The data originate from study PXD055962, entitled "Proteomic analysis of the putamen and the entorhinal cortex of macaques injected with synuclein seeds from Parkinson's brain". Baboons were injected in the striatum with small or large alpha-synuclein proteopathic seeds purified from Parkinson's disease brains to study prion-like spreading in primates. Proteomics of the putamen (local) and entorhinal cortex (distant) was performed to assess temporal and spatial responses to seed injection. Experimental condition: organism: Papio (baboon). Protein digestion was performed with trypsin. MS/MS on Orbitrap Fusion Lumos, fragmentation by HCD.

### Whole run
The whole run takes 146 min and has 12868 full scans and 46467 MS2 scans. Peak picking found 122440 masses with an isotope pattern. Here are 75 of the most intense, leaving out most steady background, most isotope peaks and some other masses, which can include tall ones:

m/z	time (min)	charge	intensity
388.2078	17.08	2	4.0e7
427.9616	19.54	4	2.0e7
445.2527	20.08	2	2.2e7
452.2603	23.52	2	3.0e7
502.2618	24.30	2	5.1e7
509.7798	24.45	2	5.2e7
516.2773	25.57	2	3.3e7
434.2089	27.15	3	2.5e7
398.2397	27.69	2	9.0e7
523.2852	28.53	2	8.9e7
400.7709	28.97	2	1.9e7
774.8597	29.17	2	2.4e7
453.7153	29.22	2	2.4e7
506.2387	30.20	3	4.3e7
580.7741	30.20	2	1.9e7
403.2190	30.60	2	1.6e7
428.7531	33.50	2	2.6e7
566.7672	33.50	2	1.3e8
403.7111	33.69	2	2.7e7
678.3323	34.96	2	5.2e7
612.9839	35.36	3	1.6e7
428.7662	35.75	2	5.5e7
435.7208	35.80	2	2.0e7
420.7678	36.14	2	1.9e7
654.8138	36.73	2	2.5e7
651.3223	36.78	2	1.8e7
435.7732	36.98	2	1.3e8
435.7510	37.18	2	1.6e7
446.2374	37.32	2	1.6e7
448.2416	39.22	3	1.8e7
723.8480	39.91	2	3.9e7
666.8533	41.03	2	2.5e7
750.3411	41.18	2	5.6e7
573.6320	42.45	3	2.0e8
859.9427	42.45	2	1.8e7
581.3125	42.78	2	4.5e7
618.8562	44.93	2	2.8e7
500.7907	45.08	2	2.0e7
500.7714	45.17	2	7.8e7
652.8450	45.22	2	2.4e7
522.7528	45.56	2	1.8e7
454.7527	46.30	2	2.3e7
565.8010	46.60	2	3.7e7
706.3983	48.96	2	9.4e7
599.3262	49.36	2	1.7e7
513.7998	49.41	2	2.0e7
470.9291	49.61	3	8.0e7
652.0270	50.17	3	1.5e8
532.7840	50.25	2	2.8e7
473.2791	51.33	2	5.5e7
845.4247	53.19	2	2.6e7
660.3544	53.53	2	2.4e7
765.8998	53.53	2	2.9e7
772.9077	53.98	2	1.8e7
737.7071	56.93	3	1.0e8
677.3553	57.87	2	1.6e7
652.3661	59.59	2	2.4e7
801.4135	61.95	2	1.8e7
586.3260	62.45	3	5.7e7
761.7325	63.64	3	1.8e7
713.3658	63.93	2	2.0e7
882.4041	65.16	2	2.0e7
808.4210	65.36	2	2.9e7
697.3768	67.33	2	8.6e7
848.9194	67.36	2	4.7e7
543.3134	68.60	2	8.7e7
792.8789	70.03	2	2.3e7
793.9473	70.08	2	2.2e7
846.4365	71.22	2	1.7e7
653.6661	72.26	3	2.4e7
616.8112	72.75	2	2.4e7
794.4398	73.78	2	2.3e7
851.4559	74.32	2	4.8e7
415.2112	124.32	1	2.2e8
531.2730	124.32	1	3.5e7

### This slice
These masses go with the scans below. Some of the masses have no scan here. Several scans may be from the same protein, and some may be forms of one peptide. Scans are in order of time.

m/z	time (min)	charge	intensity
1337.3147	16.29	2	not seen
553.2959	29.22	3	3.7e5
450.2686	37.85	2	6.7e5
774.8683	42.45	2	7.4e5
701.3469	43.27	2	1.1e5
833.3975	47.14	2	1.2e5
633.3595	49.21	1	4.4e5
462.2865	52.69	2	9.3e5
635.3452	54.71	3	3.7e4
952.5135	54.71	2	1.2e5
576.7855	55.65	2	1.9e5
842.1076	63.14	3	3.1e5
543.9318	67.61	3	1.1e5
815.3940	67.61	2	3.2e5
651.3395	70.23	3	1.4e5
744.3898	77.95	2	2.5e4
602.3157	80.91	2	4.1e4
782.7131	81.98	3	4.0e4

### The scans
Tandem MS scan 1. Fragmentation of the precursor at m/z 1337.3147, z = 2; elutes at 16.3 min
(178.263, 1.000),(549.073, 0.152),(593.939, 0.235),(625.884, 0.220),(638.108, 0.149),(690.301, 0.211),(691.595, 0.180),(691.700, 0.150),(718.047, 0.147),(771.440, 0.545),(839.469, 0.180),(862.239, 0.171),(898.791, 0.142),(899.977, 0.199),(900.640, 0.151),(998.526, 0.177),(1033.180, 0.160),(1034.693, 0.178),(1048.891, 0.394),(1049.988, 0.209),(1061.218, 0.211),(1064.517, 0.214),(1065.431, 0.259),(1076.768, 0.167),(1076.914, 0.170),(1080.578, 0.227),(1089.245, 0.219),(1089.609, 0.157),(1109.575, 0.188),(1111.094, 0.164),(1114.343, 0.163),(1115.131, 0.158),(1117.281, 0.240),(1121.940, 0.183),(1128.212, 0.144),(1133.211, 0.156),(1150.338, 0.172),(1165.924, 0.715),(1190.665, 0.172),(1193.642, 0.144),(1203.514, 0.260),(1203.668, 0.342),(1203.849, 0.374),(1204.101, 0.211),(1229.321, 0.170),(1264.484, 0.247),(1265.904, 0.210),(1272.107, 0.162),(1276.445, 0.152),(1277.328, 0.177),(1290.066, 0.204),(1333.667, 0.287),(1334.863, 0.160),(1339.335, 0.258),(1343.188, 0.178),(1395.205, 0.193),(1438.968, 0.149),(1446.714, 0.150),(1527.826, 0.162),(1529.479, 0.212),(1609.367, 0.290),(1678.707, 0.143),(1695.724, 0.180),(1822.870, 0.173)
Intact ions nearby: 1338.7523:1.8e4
Plausible peptides: unassigned

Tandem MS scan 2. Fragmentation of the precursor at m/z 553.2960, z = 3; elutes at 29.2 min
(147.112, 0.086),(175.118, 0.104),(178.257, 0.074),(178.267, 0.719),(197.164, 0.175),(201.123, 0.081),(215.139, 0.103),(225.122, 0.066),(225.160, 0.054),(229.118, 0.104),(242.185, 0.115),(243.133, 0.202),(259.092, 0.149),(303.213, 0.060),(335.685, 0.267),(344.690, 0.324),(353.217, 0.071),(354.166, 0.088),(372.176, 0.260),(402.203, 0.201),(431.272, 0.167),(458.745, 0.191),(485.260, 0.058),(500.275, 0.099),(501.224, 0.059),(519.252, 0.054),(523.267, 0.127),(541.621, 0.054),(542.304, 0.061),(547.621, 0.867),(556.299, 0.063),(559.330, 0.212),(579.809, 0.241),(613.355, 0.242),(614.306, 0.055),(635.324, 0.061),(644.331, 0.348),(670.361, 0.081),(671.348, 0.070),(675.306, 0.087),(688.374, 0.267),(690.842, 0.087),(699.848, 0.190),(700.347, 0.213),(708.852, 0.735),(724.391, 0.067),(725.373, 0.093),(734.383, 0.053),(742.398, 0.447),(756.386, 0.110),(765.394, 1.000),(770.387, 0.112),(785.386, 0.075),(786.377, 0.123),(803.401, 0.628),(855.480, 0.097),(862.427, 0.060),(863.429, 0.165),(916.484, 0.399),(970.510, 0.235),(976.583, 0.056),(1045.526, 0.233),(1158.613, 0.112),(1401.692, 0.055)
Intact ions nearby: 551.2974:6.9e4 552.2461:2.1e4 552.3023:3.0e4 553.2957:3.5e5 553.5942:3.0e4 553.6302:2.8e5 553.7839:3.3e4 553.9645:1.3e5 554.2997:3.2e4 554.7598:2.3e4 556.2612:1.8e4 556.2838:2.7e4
Plausible peptides:
1. KLEELELDEQQRK - 99%
Source protein: Dual specificity mitogen-activated protein kinase kinase 1 (MAP2K1, A0A2I3LF26, Papio anubis)
Matched peaks: 765.394: y(12)^2+, 547.621: precursor-17^3+, 708.852: y(11)^2+, 803.401: y(6), 742.398: b(6), 916.484: y(7), 644.331: y(10)^2+, 344.690: y(5)^2+, 335.685: y(5)-18^2+, 688.374: y(5), 372.176: internal LEE, 613.355: b(5), 579.809: y(9)^2+, 970.510: b(8), 1045.526: y(8), 700.347: y(11)-18^2+ M+1, 559.330: y(4), 243.133: internal LE, 402.203: y(6)^2+, 458.745: y(7)^2+, 699.848: y(11)-18^2+, 431.272: y(3), 259.092: internal EE, 523.267: y(8)^2+, 786.377: y(6)-17, 242.185: b(2), 1158.613: y(9), 756.386: b(12)^2+, 229.118: internal LD, 215.139: internal LE-28, 500.275: b(4), 855.480: b(7), 725.373: b(6)-17, 354.166: internal LEE-18, 147.112: y(1), 201.123: internal LD-28, 670.361: y(5)-18, 785.386: y(6)-18, 353.217: b(3)-18, 671.348: y(5)-17, 724.391: b(6)-18, 225.122: internal LE-18, 542.304: y(4)-17, 635.324: y(10)-18^2+, 303.213: y(2), 485.260: internal LEEL, 614.306: b(10)^2+, 225.160: b(2)-17

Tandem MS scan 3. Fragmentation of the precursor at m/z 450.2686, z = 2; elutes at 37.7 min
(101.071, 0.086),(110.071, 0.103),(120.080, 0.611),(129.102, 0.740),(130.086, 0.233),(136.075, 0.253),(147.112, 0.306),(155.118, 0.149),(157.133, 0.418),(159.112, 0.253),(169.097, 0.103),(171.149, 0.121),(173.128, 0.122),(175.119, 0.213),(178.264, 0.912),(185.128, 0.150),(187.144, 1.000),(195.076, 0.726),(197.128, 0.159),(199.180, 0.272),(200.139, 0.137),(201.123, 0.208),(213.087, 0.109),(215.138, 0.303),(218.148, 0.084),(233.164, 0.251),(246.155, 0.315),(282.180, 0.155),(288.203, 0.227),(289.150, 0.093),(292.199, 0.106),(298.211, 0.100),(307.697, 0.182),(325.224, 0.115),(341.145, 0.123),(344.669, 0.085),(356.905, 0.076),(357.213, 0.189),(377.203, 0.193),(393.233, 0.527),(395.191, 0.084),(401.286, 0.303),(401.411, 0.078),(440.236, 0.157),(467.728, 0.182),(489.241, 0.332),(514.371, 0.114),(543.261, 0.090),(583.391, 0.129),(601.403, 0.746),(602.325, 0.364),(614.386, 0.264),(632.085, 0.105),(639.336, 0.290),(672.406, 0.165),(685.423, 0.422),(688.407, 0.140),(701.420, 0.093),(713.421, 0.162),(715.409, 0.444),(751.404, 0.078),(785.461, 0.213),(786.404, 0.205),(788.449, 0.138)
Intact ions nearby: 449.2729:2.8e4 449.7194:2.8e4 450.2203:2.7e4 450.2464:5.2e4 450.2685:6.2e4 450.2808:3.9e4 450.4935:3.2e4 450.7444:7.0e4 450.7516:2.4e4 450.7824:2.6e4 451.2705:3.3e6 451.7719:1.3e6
Plausible peptides:
1. ALLIQDAR - 90%
Source protein: FAST kinase domain-containing protein 4 (TBRG4, A0A8I5NTF4, Papio anubis)
Matched peaks: 715.409: y(6), 157.133: a(2), 602.325: y(5), 489.241: y(4), 246.155: y(2), 175.119: y(1), 185.128: b(2), 298.211: b(3), 101.071: immonium Q

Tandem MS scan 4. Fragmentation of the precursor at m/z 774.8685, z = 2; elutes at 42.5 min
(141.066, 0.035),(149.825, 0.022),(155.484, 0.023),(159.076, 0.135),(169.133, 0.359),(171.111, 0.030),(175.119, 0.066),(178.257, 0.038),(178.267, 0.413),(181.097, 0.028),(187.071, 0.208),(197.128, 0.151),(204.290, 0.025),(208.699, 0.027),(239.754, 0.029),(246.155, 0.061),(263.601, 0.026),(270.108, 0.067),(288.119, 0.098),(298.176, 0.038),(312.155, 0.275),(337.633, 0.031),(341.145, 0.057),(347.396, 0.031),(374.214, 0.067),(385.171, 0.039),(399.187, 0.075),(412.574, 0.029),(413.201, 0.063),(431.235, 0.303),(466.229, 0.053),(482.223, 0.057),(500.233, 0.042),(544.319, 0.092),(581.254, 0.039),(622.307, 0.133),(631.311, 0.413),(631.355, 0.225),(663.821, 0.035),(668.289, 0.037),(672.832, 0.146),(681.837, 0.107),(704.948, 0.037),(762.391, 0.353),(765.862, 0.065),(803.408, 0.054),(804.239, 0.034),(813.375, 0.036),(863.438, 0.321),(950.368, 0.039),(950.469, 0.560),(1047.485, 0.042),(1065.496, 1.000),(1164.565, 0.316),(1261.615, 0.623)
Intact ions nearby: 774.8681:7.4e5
Plausible peptides:
1. GETPVN(deam)STMSIGQAR - 99%
Source protein: Guanine nucleotide-binding protein subunit gamma (GNG3, A0A8I5NPT8, Papio anubis)
Matched peaks: 1065.496: y(10), 1261.615: y(12), 950.469: y(9), 631.311: y(12)^2+, 169.133: internal PV-28, 762.391: y(7), 863.438: y(8), 1164.565: y(11), 431.235: y(4), 312.155: internal PVN(deam), 631.355: y(6), 187.071: b(2), 197.128: internal PV, 672.832: y(13)-18^2+, 159.076: a(2), 622.307: y(12)-18^2+, 681.837: y(13)^2+, 288.119: b(3), 544.319: y(5), 399.187: internal PVN(deam)S, 374.214: y(3), 270.108: b(3)-18, 175.119: y(1), 765.862: precursor-18^2+, 413.201: internal TPVN(deam), 246.155: y(2), 466.229: b(5)-18, 1047.485: y(10)-18, 500.233: internal PVN(deam)ST, 385.171: b(4), 581.254: b(6)-18, 298.176: internal TPV, 668.289: b(7)-18, 171.111: internal IG

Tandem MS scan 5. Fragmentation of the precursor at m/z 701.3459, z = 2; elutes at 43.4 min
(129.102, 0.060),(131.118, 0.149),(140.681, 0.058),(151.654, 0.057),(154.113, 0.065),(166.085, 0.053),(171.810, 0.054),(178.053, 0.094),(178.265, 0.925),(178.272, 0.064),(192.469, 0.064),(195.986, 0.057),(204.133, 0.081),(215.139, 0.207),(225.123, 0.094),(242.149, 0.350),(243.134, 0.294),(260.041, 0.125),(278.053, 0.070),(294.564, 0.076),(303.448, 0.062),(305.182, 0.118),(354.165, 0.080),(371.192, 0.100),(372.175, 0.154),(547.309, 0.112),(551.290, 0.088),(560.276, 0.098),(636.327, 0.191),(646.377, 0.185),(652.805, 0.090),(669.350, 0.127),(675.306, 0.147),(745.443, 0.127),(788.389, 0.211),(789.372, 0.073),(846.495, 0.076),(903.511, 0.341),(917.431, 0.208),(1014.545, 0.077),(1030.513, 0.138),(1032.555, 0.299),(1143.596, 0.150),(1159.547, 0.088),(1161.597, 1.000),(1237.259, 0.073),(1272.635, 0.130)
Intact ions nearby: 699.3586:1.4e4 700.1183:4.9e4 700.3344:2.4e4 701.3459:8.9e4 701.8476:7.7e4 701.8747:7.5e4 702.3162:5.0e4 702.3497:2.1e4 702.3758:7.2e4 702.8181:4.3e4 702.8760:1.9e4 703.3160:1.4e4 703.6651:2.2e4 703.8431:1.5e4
Plausible peptides:
1. LEELELDEQQR - 99%
Source protein: Dual specificity mitogen-activated protein kinase kinase 1 (MAP2K1, A0A2I3LF26, Papio anubis)
Matched peaks: 243.134: b(2), 788.389: y(6), 917.431: y(7), 215.139: a(2), 372.175: b(3), 675.306: y(5), 1030.513: y(8), 560.276: y(4), 225.123: b(2)-18, 1159.547: y(9), 354.165: b(3)-18

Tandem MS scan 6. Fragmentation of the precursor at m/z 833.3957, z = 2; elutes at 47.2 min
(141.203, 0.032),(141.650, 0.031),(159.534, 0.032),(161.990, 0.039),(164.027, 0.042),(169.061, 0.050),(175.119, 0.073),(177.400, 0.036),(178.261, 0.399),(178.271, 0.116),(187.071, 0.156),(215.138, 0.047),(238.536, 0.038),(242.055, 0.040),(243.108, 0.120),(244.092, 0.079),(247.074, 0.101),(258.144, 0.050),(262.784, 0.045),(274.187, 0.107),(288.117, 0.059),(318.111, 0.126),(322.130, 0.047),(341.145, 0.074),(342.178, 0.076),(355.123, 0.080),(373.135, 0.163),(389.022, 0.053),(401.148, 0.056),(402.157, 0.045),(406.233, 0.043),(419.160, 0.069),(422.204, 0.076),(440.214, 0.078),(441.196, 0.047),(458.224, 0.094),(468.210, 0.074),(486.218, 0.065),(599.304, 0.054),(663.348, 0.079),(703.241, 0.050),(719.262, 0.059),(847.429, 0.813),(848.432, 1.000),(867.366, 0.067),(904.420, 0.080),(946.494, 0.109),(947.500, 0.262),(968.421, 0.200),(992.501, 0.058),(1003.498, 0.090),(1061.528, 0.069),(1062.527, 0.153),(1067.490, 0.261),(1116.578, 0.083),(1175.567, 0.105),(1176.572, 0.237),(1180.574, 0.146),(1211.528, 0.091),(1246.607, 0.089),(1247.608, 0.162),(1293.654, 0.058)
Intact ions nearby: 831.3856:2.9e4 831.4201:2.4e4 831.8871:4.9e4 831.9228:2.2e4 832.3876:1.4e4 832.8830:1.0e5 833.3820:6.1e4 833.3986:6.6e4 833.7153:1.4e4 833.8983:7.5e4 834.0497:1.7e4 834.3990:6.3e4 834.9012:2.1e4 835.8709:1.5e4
Plausible peptides:
1. EGGEIIVTDM(ox)DTIEK - 99%
Source protein: Ubiquitin-like modifier-activating enzyme 1 (UBA1, A0A096N6N8, Papio anubis)
Matched peaks: 1067.490: y(9), 968.421: y(8), 373.135: b(4), 187.071: b(2), 1180.574: y(10), 458.224: a(5), 1003.498: y(9)-64, 1116.578: y(10)-64, 904.420: y(8)-64, 355.123: b(4)-18, 244.092: b(3), 468.210: b(5)-18, 867.366: y(7), 486.218: b(5), 1293.654: y(11), 599.304: b(6), 258.144: y(2)-18, 169.061: b(2)-18

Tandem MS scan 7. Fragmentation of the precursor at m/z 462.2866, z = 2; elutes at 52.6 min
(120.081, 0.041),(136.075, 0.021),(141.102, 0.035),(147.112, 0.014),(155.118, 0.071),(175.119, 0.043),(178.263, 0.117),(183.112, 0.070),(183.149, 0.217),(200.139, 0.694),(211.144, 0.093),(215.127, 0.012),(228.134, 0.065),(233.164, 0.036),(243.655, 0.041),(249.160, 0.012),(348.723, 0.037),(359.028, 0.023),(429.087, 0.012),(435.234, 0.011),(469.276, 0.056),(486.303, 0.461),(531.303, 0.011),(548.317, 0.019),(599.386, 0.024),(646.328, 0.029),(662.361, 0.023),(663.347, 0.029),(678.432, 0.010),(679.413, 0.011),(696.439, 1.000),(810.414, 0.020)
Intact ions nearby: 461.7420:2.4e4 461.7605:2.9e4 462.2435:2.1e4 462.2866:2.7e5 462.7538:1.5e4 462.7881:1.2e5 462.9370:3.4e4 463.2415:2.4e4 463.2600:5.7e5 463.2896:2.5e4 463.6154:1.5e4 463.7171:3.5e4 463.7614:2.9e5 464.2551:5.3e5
Plausible peptides:
1. NIPIPTLR - 99%
Source protein: Tropomodulin 2 (TMOD2, A0A096NM39, Papio anubis)
Matched peaks: 696.439: y(6), 200.139: a(2), 486.303: y(4), 183.149: internal IP-28, 211.144: internal IP, 228.134: b(2), 469.276: y(4)-17, 175.119: y(1), 243.655: y(4)^2+, 348.723: y(6)^2+, 599.386: y(5), 679.413: y(6)-17, 678.432: y(6)-18

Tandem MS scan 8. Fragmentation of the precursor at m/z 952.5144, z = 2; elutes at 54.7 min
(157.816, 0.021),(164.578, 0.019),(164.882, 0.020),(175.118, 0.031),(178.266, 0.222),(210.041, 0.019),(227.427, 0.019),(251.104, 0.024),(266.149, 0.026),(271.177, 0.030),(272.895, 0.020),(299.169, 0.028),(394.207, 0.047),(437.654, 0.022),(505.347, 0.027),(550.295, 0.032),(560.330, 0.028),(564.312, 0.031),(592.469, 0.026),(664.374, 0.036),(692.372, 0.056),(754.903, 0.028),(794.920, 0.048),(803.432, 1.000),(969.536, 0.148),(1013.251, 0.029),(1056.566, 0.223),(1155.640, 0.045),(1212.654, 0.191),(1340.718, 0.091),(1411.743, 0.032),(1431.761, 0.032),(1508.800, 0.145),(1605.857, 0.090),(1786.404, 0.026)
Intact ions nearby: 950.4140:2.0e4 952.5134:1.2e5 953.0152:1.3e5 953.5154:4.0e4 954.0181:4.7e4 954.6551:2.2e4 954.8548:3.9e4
Plausible peptides:
1. LGGAPPAQGVSPSPSAILER - 90%
Source protein: SRC kinase signaling inhibitor 1 (SRCIN1, A0A096P567, Papio anubis)
Matched peaks: 803.432: y(16)^2+, 1056.566: y(10), 1212.654: y(12), 969.536: y(9), 1508.800: y(15), 1340.718: y(13), 1605.857: y(16), 692.372: b(8), 794.920: y(16)-17^2+, 394.207: internal PPAQ, 1155.640: y(11), 664.374: a(8), 1411.743: y(14), 550.295: internal PPAQGV, 564.312: b(7), 175.118: y(1), 271.177: a(4), 299.169: b(4), 754.903: y(15)^2+, 266.149: internal APP

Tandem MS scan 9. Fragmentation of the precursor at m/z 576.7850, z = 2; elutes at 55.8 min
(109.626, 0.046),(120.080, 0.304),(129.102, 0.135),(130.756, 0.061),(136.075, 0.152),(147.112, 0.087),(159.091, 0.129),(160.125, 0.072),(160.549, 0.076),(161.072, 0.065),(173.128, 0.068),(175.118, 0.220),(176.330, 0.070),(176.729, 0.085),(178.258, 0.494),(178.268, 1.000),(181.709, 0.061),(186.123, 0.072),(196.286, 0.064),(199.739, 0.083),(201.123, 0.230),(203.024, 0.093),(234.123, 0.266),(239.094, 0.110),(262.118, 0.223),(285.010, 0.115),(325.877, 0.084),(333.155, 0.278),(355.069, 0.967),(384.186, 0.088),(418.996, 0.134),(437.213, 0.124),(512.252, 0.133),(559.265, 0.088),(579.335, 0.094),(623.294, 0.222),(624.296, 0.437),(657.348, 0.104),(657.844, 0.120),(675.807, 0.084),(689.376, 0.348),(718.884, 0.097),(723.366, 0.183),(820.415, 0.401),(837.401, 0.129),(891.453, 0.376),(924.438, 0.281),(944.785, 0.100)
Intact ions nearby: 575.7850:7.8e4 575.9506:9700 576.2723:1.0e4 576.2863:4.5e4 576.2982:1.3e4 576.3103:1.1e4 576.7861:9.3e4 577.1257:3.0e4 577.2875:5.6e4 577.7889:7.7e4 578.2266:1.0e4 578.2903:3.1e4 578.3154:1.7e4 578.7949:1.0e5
Plausible peptides:
1. NFAMIGLGC(pam)R - 35%
Source protein: Ubiquitin-like modifier-activating enzyme 1 (UBA1, A0A096N6N8, Papio anubis), if the peptide is right
Matched peaks: 820.415: y(7), 891.453: y(8), 689.376: y(6), 120.080: immonium F, 333.155: b(3), 234.123: a(2), 262.118: b(2), 175.118: y(1), 559.265: b(5)-18

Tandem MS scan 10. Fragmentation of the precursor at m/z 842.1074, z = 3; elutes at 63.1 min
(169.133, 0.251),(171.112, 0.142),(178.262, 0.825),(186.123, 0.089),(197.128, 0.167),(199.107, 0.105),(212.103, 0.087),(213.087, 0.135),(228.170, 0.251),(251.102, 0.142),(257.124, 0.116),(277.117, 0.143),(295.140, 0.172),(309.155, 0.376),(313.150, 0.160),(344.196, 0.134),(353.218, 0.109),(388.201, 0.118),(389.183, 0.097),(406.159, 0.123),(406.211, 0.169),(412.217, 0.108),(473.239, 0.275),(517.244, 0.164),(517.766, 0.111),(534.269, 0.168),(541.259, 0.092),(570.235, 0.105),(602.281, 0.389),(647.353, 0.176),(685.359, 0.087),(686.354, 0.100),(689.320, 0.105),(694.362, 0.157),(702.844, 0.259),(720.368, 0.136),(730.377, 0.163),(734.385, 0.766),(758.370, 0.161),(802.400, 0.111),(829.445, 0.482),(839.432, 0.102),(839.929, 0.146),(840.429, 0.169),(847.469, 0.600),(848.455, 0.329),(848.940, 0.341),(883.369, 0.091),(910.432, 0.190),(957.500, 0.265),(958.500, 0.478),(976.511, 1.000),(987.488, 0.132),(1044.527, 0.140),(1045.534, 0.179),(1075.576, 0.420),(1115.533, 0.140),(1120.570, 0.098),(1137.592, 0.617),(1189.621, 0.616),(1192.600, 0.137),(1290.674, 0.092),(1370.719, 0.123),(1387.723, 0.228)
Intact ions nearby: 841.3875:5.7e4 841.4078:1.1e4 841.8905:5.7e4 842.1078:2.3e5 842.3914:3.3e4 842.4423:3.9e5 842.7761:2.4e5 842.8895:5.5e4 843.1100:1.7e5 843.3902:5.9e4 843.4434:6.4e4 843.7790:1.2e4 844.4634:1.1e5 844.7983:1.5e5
Plausible peptides:
1. VKPVFEEPPNPTNVEISLQQMK - 99%
Source protein: Tropomodulin 2 (TMOD2, A0A096NM39, Papio anubis)
Matched peaks: 976.511: y(8), 734.385: y(6), 1137.592: b(10), 1189.621: y(10), 847.469: y(7), 829.445: b(7), 958.500: y(8)-18, 1075.576: y(9), 602.281: internal PVFEE, 309.155: internal PPN, 473.239: internal PVFE, 169.133: internal PV-28, 228.170: b(2), 1387.723: y(12), 647.353: y(5), 295.140: internal NPT-18, 840.429: y(15)-17^2+ M+1, 406.211: y(3), 534.269: y(4), 197.128: internal PV, 517.244: y(4)-17, 313.150: internal NPT, 694.362: y(12)^2+, 839.929: y(15)-17^2+, 277.117: internal FE, 171.112: internal PT-28, 344.196: internal PVF, 406.159: internal FEE, 388.201: y(3)-18, 257.124: internal QQ, 412.217: internal PTNV, 199.107: internal PT, 839.432: b(15)^2+, 1120.570: b(10)-17, 389.183: y(3)-17, 541.259: internal PTNVE, 1290.674: y(11), 212.103: internal PN, 685.359: y(12)-18^2+

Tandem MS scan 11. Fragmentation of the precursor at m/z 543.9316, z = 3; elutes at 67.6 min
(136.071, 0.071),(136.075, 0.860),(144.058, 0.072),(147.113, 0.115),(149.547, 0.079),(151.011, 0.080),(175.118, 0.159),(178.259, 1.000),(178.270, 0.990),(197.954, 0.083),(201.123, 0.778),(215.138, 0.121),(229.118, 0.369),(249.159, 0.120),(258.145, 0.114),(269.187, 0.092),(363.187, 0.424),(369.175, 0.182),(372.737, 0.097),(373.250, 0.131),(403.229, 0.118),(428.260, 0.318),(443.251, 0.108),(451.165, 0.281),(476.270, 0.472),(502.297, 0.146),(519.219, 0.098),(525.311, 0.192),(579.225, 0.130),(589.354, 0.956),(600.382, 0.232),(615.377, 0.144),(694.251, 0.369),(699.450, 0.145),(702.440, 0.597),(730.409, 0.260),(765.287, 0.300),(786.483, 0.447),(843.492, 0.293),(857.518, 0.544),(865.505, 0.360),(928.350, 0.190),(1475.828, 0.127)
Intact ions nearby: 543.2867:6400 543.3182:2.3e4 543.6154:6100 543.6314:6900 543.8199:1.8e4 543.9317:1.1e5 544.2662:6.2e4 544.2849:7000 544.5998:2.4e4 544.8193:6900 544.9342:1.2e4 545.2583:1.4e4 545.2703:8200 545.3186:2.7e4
Plausible peptides:
1. C(cam)E(me)FQDAYILLSEK - 90%
Source protein: 60 kDa heat shock protein, mitochondrial (A0A2I3MCE5, Papio anubis)
Matched peaks: 589.354: y(5), 136.075: immonium Y, 201.123: internal LS, 702.440: y(6), 476.270: y(4), 363.187: y(3), 694.251: b(5), 865.505: y(7), 765.287: b(6), 451.165: b(3), 928.350: b(7), 579.225: b(4), 147.113: y(1), 258.145: y(2)-18, 443.251: internal LLSE

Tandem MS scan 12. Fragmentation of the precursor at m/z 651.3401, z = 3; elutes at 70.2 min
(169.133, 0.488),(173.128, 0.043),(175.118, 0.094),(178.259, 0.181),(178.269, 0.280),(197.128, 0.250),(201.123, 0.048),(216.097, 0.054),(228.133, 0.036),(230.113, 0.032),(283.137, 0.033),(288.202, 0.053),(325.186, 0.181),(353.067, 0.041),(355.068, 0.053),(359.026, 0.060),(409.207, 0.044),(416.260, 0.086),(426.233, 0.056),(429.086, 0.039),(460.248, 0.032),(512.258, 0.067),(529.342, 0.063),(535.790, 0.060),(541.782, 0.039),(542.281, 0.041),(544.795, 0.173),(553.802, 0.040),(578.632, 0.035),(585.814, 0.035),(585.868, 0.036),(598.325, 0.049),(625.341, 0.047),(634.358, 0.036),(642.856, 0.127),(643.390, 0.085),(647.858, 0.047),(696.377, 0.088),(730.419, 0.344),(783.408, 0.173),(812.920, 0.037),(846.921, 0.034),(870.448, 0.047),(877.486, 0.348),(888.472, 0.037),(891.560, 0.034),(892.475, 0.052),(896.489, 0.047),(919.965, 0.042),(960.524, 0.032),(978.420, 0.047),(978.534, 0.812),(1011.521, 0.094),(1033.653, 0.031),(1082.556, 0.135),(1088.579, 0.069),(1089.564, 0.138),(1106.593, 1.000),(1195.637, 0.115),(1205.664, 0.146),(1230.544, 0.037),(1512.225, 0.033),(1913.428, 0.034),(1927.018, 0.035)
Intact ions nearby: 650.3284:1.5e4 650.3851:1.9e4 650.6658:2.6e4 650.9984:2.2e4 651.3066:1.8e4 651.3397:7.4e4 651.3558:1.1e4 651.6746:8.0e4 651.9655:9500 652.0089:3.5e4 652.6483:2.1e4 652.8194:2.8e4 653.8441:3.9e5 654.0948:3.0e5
Plausible peptides:
1. LSQEEAVLADLSALEAHR - 99%
Source protein: Microtubule actin crosslinking factor 1 (MACF1, A0A096N0N1, Papio anubis)
Matched peaks: 783.408: y(7), 1082.556: y(10), 1195.637: y(11), 1011.521: y(9), 175.118: y(1), 696.377: y(6), 512.258: y(4), 598.325: y(11)^2+, 201.123: b(2), 647.858: y(12)^2+, 870.448: b(8), 896.489: y(8), 625.341: y(5), 173.128: a(2), 919.965: y(17)^2+, 542.281: y(10)^2+ M+1, 541.782: y(10)^2+

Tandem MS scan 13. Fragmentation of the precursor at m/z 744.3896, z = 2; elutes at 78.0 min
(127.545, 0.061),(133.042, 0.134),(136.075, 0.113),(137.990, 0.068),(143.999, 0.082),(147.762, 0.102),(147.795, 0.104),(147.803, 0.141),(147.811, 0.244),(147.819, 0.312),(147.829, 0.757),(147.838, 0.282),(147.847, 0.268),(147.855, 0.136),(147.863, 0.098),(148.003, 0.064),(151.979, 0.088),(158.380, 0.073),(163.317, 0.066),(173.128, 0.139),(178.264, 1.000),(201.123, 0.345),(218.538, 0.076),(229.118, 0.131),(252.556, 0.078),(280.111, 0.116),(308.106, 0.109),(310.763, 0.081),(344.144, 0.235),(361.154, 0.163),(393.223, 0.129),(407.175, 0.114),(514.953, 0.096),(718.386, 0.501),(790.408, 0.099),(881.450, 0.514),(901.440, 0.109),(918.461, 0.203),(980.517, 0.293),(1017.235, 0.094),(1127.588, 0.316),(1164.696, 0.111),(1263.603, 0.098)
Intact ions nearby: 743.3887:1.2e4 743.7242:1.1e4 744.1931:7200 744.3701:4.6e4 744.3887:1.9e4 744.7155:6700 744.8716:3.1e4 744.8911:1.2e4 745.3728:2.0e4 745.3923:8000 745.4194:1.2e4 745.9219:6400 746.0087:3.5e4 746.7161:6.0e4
Plausible peptides:
1. DLDLIQTWNLEK - 90%
Source protein: Microtubule actin crosslinking factor 1 (MACF1, A0A096N0N1, Papio anubis)
Matched peaks: 201.123: a(2), 1127.588: y(9)-17, 344.144: b(3), 918.461: y(7), 229.118: b(2), 901.440: y(7)-17, 790.408: y(6)

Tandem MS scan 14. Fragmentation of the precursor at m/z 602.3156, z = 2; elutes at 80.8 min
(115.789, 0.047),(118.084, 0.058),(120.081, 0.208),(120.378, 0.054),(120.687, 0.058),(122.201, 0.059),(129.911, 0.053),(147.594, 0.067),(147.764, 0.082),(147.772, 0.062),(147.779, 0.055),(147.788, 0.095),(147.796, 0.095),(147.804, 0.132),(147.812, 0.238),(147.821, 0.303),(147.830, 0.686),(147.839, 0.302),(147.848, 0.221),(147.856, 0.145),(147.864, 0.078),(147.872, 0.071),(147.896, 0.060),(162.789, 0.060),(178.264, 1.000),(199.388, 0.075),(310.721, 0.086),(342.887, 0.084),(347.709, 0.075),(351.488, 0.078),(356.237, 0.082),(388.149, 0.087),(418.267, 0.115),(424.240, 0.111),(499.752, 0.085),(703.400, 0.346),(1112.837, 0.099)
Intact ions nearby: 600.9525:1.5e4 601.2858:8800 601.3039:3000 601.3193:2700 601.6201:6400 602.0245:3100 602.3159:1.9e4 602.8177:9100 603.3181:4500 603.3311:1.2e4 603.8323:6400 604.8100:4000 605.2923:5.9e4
Plausible peptides:
1. (pyro)-QEFIDGILASK - 90%
Source protein: Microtubule actin crosslinking factor 1 (MACF1, A0A096N0N1, Papio anubis)
Matched peaks: 703.400: y(7), 120.081: immonium F, 418.267: y(4), 388.149: b(3)

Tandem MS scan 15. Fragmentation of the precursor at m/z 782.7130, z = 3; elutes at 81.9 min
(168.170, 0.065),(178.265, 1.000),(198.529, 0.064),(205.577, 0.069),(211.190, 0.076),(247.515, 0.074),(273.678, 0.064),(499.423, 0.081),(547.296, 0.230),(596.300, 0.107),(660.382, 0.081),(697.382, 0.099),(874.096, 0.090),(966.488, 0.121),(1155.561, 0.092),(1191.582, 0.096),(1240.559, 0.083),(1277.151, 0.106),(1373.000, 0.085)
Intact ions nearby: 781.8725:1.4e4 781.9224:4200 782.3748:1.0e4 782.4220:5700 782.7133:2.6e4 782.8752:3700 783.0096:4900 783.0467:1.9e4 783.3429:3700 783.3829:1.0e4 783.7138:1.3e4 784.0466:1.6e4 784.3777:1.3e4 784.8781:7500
Plausible peptides:
1. QLENVLDDLDPESAM(ox)LPAGFR - 60%
Source protein: Tropomodulin 2 (TMOD2, A0A096NM39, Papio anubis), if the peptide is right
Matched peaks: 547.296: y(5), 596.300: y(11)^2+, 697.382: b(6), 1191.582: y(11), 1155.561: b(10), 660.382: y(6)

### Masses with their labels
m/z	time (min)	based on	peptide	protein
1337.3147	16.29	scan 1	no label	-
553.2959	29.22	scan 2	KLEELELDEQQRK	MAP2K1
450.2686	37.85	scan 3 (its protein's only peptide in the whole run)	ALLIQDAR	TBRG4 (rests on one peptide)
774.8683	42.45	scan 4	GETPVN(deam)STMSIGQAR	GNG3
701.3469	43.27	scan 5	LEELELDEQQR	MAP2K1
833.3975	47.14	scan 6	EGGEIIVTDM(ox)DTIEK	UBA1
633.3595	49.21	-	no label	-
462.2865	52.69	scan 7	NIPIPTLR	TMOD2
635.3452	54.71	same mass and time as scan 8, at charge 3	LGGAPPAQGVSPSPSAILER	SRCIN1
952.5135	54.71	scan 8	LGGAPPAQGVSPSPSAILER	SRCIN1
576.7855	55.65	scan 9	NFAMIGLGC(pam)R (only a guess)	UBA1, if the peptide is right
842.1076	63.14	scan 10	VKPVFEEPPNPTNVEISLQQMK	TMOD2
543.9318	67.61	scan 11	C(cam)E(me)FQDAYILLSEK	60 kDa heat shock protein, mitochondrial (A0A2I3MCE5)
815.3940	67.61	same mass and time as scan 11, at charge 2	C(cam)E(me)FQDAYILLSEK	60 kDa heat shock protein, mitochondrial (A0A2I3MCE5)
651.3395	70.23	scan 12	LSQEEAVLADLSALEAHR	MACF1
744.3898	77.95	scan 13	DLDLIQTWNLEK	MACF1
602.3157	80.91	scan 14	(pyro)-QEFIDGILASK	MACF1
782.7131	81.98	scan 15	QLENVLDDLDPESAM(ox)LPAGFR (uncertain)	TMOD2, if the peptide is right

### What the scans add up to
- Scans 2 and 5: 2 peptides of Dual specificity mitogen-activated protein kinase kinase 1 (MAP2K1, A0A2I3LF26, Papio anubis). These scans cover residues 36-48 of its 393 residues.
- Scans 7 and 10: 2 peptides of Tropomodulin 2 (TMOD2, A0A096NM39, Papio anubis). These scans cover residues 172-193 and 209-216 of its 351 residues. Scan 15 may belong here too.
- Scans 12, 13 and 14: 3 peptides of Microtubule actin crosslinking factor 1 (MACF1, A0A096N0N1, Papio anubis). These scans cover residues 998-1009, 1212-1229 and 7204-7214 of its 7594 residues.